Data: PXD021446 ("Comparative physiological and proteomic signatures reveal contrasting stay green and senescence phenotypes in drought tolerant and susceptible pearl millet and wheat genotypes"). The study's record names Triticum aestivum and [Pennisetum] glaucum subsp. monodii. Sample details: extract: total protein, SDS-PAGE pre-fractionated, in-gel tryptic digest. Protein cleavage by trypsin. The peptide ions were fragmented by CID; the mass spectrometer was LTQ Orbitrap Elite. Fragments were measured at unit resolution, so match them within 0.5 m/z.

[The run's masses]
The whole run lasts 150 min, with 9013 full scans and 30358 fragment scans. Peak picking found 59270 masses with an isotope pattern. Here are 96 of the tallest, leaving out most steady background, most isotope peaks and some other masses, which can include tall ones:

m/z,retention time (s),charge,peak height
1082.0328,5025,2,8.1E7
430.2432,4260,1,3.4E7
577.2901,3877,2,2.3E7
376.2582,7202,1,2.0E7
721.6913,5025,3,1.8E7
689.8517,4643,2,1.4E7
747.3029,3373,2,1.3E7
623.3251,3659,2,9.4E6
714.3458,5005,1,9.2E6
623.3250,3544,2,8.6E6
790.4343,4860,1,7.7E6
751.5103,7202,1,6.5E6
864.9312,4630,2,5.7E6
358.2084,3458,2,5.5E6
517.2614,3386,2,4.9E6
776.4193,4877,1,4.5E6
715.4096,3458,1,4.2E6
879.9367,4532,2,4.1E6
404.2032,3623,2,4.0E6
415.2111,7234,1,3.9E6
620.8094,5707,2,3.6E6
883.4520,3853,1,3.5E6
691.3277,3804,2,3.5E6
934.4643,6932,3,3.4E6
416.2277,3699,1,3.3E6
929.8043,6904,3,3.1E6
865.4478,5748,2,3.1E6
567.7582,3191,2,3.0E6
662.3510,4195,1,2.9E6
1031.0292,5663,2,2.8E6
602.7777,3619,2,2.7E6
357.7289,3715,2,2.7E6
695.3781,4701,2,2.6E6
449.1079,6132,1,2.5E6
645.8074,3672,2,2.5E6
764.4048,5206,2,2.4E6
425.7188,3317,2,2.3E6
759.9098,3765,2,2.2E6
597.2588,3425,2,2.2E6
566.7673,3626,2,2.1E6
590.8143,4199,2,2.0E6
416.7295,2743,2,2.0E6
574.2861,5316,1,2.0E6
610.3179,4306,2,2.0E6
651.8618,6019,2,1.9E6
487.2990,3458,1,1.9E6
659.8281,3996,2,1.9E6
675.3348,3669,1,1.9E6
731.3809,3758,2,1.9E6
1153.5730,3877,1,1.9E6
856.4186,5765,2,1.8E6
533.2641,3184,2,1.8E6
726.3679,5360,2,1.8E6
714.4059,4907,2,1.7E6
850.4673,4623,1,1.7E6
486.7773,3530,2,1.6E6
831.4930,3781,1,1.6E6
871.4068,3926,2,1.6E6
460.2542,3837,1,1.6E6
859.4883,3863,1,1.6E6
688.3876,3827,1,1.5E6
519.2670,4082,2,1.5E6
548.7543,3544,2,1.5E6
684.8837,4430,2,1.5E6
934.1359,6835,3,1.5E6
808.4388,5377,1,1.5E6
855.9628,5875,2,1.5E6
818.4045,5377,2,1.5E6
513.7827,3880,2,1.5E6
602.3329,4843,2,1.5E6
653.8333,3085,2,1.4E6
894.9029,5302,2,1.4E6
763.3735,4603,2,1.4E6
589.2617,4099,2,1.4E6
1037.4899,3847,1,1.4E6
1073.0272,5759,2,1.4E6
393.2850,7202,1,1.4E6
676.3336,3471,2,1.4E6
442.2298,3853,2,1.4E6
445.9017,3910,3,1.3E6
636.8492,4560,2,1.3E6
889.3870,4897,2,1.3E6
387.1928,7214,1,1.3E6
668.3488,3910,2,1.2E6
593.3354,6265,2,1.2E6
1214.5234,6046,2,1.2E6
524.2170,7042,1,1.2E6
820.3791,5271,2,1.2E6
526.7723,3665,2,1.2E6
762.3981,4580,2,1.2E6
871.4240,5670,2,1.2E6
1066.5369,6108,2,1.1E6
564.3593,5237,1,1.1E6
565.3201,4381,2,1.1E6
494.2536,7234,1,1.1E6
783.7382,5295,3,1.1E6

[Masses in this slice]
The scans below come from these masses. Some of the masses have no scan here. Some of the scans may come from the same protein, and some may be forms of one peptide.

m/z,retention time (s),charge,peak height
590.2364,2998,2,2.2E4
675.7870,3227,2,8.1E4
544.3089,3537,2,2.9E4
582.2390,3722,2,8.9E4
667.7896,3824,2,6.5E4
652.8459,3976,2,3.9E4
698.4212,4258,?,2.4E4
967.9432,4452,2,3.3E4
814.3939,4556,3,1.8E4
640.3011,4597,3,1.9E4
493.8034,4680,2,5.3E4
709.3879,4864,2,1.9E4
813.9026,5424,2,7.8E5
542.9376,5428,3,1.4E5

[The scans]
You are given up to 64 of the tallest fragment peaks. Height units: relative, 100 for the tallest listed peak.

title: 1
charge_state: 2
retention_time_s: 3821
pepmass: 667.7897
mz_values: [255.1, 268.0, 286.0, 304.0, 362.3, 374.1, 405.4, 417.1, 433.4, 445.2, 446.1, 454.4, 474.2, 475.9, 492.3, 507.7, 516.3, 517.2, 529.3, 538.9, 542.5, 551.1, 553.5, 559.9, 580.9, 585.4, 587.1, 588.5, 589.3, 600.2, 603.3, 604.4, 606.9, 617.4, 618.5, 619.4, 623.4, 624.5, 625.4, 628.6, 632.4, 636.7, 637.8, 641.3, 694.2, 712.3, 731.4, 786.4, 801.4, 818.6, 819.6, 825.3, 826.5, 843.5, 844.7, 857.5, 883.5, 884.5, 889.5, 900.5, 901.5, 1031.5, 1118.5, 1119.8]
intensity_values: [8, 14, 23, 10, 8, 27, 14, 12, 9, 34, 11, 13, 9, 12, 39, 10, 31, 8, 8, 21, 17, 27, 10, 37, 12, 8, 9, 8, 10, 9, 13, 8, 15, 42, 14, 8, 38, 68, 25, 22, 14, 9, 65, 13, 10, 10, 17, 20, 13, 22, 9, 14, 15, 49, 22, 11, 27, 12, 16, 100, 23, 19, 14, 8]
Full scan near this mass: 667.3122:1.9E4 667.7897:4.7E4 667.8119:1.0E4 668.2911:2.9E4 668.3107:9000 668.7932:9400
Ions assigned: {"405.4": "y3", "623.4": "y5", "786.4": "y6", "843.5": "y7", "900.5": "y8", "1031.5": "y9", "516.3": "y9²⁺", "1118.5": "y10", "559.9": "y10²⁺", "304.0": "b3", "712.3": "b7", "883.5": "y8-NH3", "417.1": "b4-H2O", "474.2": "b5-H2O", "825.3": "b8-H2O", "492.3": "y4 or b5", "844.7": "y7+i", "884.5": "y8-NH3+i", "901.5": "y8+i"}
Top candidate: DTSMGGYMSSK(carb)K, medium, 75% / DTSMGGYMSSKK(carb), very low, 10%

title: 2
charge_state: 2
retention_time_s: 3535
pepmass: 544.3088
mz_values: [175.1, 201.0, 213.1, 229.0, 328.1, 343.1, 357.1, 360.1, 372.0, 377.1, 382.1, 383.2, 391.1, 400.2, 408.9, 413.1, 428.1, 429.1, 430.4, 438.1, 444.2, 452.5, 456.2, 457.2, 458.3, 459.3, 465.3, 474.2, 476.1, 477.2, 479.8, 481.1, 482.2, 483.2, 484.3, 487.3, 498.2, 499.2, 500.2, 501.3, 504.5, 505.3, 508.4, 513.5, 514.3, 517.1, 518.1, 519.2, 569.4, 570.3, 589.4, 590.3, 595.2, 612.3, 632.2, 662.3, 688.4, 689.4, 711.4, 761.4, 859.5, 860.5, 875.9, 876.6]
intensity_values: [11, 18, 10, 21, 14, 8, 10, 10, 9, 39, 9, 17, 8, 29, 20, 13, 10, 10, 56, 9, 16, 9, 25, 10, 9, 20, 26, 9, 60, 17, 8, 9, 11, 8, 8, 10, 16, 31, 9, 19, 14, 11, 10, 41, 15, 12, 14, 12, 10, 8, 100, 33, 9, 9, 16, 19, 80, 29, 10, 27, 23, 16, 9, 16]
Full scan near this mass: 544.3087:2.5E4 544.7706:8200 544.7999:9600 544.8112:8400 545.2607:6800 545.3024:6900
Ions assigned: {"175.1": "y1", "377.1": "y3", "476.1": "y4", "589.4": "y5", "688.4": "y6", "859.5": "y7", "430.4": "y7²⁺", "229.0": "b2", "400.2": "b3", "499.2": "b4", "612.3": "b5", "711.4": "b6", "360.1": "y3-NH3", "382.1": "b3-H2O", "383.2": "b3-NH3", "481.1": "b4-H2O", "482.2": "b4-NH3", "595.2": "b5-NH3", "201.0": "a2", "372.0": "a3", "477.2": "y4+i", "500.2": "b4+i", "590.3": "y5+i", "689.4": "y6+i", "860.5": "y7+i"}
Top candidate: VEK(carb)VIVSDR, fairly high, 90%

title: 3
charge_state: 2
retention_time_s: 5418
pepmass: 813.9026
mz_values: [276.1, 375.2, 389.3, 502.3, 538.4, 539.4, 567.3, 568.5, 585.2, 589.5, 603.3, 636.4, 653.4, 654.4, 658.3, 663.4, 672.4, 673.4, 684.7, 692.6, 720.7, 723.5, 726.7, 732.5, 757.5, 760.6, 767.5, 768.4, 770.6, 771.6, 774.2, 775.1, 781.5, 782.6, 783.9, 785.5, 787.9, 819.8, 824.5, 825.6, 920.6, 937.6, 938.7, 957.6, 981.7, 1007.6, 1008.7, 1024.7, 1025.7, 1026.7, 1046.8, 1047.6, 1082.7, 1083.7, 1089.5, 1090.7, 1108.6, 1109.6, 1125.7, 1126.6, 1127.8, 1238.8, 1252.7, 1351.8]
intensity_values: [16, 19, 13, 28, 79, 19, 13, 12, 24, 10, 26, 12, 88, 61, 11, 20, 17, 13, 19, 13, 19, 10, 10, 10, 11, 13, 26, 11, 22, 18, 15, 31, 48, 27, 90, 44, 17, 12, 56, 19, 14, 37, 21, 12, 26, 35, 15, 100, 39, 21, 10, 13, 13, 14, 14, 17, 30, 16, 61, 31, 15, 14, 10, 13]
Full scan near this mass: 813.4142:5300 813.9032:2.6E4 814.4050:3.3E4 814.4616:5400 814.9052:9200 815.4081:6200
Ions assigned: {"276.1": "y2", "375.2": "y3", "538.4": "y4", "653.4": "y5", "824.5": "y6", "937.6": "y7", "1024.7": "y8", "1125.7": "y9", "1238.8": "y10", "684.7": "y11²⁺", "770.6": "y13²⁺", "389.3": "b4", "502.3": "b5", "603.3": "b6", "1089.5": "b10", "1252.7": "b11", "1351.8": "b12", "636.4": "y5-NH3", "920.6": "y7-NH3", "1007.6": "y8-NH3", "585.2": "b6-H2O", "672.4": "b7-H2O", "785.5": "b8-H2O", "957.6": "b9-NH3", "539.4": "y4+i", "825.6": "y6+i", "938.7": "y7+i", "1008.7": "y8-NH3+i", "1025.7": "y8+i", "1126.6": "y9+i"}
Top candidate: SGDELTSLK(carb)DYVTR, fairly high, 90%

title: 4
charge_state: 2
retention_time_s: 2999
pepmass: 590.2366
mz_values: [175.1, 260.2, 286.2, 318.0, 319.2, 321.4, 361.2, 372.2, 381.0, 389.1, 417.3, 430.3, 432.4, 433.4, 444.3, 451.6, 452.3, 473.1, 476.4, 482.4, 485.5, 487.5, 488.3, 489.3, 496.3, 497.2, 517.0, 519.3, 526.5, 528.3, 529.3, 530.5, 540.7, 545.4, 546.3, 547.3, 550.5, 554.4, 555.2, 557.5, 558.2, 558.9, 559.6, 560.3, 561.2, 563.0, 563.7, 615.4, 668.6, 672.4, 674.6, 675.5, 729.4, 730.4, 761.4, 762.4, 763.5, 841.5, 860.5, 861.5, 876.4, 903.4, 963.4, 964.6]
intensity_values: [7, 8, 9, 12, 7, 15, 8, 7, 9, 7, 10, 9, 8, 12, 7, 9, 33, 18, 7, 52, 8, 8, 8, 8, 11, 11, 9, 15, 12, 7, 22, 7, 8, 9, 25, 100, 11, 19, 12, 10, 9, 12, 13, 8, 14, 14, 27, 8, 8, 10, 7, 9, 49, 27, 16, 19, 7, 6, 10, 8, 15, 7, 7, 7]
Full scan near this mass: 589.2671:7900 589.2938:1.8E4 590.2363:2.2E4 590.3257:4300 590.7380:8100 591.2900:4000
Ions assigned: {"321.4": "y3", "452.3": "y4", "615.4": "y5", "672.4": "y6", "729.4": "y7", "876.4": "y8", "963.4": "y9", "482.4": "y9²⁺", "286.2": "b3-H2O", "547.3": "b6-H2O", "841.5": "b8-H2O", "730.4": "y7+i"}
Top candidate: DTSM(ox)GGYMSSK, high, 99%

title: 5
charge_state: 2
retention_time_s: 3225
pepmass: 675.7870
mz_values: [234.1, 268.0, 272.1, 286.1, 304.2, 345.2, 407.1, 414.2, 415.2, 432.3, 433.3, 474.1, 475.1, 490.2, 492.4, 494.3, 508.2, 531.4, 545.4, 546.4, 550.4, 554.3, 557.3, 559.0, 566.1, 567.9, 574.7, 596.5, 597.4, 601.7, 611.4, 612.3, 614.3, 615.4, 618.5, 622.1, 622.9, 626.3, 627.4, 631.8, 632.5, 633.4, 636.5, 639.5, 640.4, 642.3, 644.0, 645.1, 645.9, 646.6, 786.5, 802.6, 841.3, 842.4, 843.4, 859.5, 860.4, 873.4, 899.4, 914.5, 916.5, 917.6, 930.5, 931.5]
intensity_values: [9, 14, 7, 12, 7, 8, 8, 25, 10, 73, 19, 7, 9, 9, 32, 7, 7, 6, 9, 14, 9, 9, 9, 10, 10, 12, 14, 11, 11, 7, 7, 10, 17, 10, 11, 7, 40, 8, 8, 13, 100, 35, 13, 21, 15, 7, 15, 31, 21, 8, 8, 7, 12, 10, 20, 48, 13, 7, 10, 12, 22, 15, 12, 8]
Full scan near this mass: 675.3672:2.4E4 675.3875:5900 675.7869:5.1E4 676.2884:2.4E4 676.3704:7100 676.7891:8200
Ions assigned: {"492.4": "y4", "786.5": "y6", "843.4": "y7", "567.9": "y10²⁺", "618.5": "y11²⁺", "304.2": "b3", "508.2": "b5", "859.5": "b8", "286.1": "b3-H2O", "490.2": "b5-H2O", "841.3": "b8-H2O", "860.4": "b8+i"}
Top candidate: DTSM(ox)GGYMSSK(carb)K, very low, 35% / DTSMGGYM(ox)SSK(carb)K, very low, 35%

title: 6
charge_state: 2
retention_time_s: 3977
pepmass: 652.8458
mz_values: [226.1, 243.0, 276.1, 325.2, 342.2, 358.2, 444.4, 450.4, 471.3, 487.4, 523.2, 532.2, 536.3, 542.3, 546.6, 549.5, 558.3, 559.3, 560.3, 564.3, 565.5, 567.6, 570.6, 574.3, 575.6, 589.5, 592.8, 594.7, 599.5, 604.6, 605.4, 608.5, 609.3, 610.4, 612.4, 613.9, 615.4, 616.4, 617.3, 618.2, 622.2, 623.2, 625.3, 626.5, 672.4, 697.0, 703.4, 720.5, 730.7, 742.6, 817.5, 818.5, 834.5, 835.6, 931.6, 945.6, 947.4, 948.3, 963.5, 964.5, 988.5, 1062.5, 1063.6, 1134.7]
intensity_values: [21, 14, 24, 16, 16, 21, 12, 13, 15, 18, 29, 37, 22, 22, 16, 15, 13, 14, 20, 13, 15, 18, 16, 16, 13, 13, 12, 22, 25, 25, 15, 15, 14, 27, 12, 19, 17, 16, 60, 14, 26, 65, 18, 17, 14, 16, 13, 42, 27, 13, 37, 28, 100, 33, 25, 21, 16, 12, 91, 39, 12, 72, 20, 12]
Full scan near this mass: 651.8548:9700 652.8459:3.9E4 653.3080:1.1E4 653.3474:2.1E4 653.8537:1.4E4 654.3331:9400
Ions assigned: {"276.1": "y2", "536.3": "y4", "720.5": "y6", "834.5": "y7", "963.5": "y8", "1062.5": "y9", "532.2": "y9²⁺", "243.0": "b2", "342.2": "b3", "471.3": "b4", "672.4": "b6", "703.4": "y6-NH3", "226.1": "b2-NH3", "325.2": "b3-NH3", "835.6": "y7+i", "964.5": "y8+i", "1063.6": "y9+i"}
Top candidate: K(carb)AVENSPFLEK, medium, 80% / (carb)-KAVENSPFLEK, very low, 10%

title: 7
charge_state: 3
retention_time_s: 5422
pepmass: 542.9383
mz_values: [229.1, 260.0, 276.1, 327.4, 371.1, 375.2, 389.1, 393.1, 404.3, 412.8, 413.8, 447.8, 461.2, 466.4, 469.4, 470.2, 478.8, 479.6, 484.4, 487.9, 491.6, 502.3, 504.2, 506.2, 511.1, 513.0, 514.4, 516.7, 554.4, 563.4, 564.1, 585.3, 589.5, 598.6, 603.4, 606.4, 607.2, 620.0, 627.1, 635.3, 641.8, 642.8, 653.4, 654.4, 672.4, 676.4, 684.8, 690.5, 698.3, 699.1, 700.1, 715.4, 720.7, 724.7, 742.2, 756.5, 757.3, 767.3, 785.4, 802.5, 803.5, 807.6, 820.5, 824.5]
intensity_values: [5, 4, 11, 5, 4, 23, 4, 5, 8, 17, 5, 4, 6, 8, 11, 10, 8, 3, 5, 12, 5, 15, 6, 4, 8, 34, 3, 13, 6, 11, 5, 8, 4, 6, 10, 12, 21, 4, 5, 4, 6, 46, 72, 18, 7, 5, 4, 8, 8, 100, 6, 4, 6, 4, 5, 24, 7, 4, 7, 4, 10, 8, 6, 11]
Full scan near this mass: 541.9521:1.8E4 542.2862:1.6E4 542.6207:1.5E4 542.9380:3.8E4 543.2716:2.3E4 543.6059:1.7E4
The same neutral mass as scan 3, at another charge and at about the same time. Recurring here: scan 3's b5, b6, y2, y3, y5 and y6.
Ions assigned: {"276.1": "y2", "375.2": "y3", "653.4": "y5", "824.5": "y6", "412.8": "y6²⁺", "469.4": "y7²⁺", "513.0": "y8²⁺", "563.4": "y9²⁺", "620.0": "y10²⁺", "502.3": "b5", "603.4": "b6", "690.5": "b7", "803.5": "b8", "487.9": "b9²⁺", "585.3": "b6-H2O", "672.4": "b7-H2O", "785.4": "b8-H2O", "478.8": "b9-H2O²⁺", "654.4": "y5+i"}
Top candidate: SGDELTSLK(carb)DYVTR, fairly high, 90%

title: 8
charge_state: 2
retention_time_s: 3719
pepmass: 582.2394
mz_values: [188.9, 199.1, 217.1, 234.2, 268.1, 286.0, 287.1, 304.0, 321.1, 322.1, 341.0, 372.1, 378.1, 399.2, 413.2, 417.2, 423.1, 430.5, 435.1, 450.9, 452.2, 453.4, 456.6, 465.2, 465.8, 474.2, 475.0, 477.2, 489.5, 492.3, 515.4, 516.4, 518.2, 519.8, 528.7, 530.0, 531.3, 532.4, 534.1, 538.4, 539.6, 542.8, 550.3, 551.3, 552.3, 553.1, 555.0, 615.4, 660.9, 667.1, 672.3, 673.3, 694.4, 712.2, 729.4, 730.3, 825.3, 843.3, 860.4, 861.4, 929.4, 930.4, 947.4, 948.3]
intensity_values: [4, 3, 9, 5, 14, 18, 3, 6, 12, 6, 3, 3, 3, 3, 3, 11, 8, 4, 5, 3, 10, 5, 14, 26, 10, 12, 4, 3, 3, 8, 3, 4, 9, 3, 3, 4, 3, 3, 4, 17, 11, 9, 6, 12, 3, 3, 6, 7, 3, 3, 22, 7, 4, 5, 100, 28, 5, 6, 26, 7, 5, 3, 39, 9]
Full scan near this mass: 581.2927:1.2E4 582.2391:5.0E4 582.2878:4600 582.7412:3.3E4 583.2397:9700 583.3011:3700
Relative to scan 4, this peptide measures about 15.99 Da lighter. The peaks in common include that scan's y3, y4, y6 and y7. Shifted by that mass: that scan's y8 to 860.4, y9 to 947.4.
Ions assigned: {"234.2": "y2", "321.1": "y3", "452.2": "y4", "672.3": "y6", "729.4": "y7", "860.4": "y8", "947.4": "y9", "217.1": "b2", "435.1": "b4", "492.3": "b5", "712.2": "b7", "929.4": "y9-H2O", "465.2": "y9-H2O²⁺", "199.1": "b2-H2O", "286.0": "b3-H2O", "417.2": "b4-H2O", "825.3": "b8-H2O", "474.2": "b5-H2O or y9²⁺", "673.3": "y6+i", "730.3": "y7+i", "861.4": "y8+i", "948.3": "y9+i"}
Top candidate: DTSMGGYMSSK, high, 99%

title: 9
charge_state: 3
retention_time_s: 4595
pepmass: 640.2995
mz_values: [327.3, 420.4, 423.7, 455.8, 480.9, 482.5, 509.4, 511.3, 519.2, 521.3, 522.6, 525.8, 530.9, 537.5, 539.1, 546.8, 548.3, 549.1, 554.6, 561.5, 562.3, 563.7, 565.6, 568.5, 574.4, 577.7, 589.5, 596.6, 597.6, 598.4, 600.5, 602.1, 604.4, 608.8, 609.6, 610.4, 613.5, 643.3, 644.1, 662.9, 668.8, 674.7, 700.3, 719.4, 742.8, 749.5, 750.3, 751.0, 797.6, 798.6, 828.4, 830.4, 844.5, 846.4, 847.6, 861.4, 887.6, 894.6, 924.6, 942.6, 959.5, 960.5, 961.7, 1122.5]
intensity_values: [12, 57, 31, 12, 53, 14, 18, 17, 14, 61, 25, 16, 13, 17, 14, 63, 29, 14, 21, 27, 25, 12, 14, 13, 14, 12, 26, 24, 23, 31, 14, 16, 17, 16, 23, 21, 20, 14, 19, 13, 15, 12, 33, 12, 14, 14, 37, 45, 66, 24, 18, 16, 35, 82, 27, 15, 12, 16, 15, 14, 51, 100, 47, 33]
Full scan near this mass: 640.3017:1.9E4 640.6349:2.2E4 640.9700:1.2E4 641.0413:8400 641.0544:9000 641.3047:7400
Ions assigned: none made
Top candidate: unknown

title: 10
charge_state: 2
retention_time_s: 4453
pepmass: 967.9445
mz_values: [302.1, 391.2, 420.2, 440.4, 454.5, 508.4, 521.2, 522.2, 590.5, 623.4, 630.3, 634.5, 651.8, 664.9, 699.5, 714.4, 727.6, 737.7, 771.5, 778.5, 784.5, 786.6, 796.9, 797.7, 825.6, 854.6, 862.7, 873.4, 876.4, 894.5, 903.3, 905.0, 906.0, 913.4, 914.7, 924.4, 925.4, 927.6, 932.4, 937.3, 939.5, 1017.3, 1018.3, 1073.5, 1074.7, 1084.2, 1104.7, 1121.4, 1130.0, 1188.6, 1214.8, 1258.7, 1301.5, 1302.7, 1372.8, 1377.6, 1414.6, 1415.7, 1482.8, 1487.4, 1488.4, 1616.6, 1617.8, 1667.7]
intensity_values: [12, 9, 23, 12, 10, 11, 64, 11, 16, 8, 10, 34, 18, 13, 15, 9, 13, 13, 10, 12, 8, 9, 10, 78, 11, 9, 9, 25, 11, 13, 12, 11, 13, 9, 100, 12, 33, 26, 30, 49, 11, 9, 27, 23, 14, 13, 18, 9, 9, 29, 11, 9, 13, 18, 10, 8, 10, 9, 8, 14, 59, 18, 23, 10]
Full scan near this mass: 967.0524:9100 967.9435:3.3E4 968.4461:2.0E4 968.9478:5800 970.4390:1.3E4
Ions assigned: {"521.2": "y5", "634.5": "y6", "797.7": "y7", "1073.5": "y9", "1188.6": "y10", "1302.7": "y11", "1616.6": "y14", "894.5": "y15²⁺", "1301.5": "b10", "1414.6": "b11", "302.1": "b2-NH3", "1121.4": "b9-NH3", "420.2": "y4 or a3", "522.2": "y5+i", "1415.7": "b11+i"}
Top candidate: M(ox)K(carb)EGQNDIYYITGESK, medium, 80% / (carb)-M(ox)KEGQNDIYYITGESK, very low, 10%

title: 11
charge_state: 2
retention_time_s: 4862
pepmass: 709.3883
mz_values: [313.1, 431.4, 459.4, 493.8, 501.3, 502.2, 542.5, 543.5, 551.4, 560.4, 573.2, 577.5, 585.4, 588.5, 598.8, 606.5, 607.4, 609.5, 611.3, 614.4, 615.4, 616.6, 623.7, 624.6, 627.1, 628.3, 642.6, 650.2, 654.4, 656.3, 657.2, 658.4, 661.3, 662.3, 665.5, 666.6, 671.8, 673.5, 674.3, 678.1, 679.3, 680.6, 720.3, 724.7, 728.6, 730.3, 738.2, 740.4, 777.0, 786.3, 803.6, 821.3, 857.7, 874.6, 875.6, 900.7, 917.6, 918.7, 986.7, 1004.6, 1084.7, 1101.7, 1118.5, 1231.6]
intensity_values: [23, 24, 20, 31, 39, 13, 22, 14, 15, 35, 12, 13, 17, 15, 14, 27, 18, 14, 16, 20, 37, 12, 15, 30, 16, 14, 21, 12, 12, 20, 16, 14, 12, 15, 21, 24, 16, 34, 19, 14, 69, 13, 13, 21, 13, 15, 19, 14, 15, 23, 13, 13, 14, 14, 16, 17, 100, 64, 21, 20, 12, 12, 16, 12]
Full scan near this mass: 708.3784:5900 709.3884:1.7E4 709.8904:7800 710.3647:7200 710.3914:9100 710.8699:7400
Ions assigned: {"431.4": "y3", "560.4": "y4", "673.5": "y5", "917.6": "y7", "459.4": "y7²⁺", "1004.6": "y8", "1118.5": "y9", "624.6": "y10²⁺", "501.3": "b5", "986.7": "y8-H2O", "615.4": "y10-H2O²⁺", "502.2": "b5+i", "918.7": "y7+i"}
Top candidate: AVENSPFLEK(carb)LK, medium, 70% / AVENSPFLEKLK(carb), very low, 20%

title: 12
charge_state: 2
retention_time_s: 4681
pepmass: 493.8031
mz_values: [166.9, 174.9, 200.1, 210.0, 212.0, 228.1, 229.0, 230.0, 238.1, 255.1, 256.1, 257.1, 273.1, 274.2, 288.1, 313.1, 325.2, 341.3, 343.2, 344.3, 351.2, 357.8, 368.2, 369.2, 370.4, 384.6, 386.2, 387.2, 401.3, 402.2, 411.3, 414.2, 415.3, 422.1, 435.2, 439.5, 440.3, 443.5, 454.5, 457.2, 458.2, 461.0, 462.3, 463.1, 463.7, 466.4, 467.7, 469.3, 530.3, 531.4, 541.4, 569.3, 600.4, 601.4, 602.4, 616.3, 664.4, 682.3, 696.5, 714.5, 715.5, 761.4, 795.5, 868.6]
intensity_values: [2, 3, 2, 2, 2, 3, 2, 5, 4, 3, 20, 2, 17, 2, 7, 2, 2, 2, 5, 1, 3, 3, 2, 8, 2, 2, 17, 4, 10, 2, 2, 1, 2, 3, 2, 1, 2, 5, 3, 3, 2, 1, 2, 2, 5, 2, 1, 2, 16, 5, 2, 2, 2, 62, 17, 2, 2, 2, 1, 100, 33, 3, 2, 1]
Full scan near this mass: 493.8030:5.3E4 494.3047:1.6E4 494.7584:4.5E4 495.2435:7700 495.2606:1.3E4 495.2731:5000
Ions assigned: {"174.9": "y1", "288.1": "y2", "401.3": "y3", "530.3": "y4", "601.4": "y5", "714.5": "y6", "357.8": "y6²⁺", "443.5": "y7²⁺", "273.1": "b2", "386.2": "b3", "457.2": "b4", "255.1": "b2-H2O", "256.1": "b2-NH3", "368.2": "b3-H2O", "369.2": "b3-NH3", "440.3": "b4-NH3", "370.4": "b3-NH3+i", "387.2": "b3+i", "402.2": "y3+i", "531.4": "y4+i", "602.4": "y5+i", "715.5": "y6+i"}
Top candidate: TK(carb)IAELLR, low, 45% / TK(carb)LAELLR, low, 45%

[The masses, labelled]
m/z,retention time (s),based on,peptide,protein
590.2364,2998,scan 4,DTSM(ox)GGYMSSK,Heat shock protein 90 (F4Y593)
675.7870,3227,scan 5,DTSM(ox)GGYMSSK(carb)K (only a guess),"Heat shock protein 90 (F4Y593), if the peptide is right"
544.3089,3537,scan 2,VEK(carb)VIVSDR,Heat shock protein 90 (F4Y593)
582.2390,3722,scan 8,DTSMGGYMSSK,Heat shock protein 90 (F4Y593)
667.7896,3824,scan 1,DTSMGGYMSSK(carb)K (site uncertain),Heat shock protein 90 (F4Y593)
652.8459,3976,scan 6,K(carb)AVENSPFLEK (site uncertain),Heat shock protein 90 (F4Y593)
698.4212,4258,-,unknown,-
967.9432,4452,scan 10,M(ox)K(carb)EGQNDIYYITGESK (site uncertain),Heat shock protein 90 (F4Y593)
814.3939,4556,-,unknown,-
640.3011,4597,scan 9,unknown,-
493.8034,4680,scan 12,TK(carb)IAELLR (I or L uncertain),Heat shock protein 90 (F4Y593)
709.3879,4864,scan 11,AVENSPFLEK(carb)LK (site uncertain),Heat shock protein 90 (F4Y593)
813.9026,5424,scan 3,SGDELTSLK(carb)DYVTR,Heat shock protein 90 (F4Y593)
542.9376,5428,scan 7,SGDELTSLK(carb)DYVTR,Heat shock protein 90 (F4Y593)

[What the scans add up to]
- Scans 1, 2, 3, 4, 6, 7, 8, 10, 11 and 12: 8 peptides of Heat shock protein 90 (LOC543244, F4Y593, Triticum aestivum). These scans cover residues 430-437, 443-485, 556-564 and 594-605 of its 700 residues. Scan 5 may belong here too.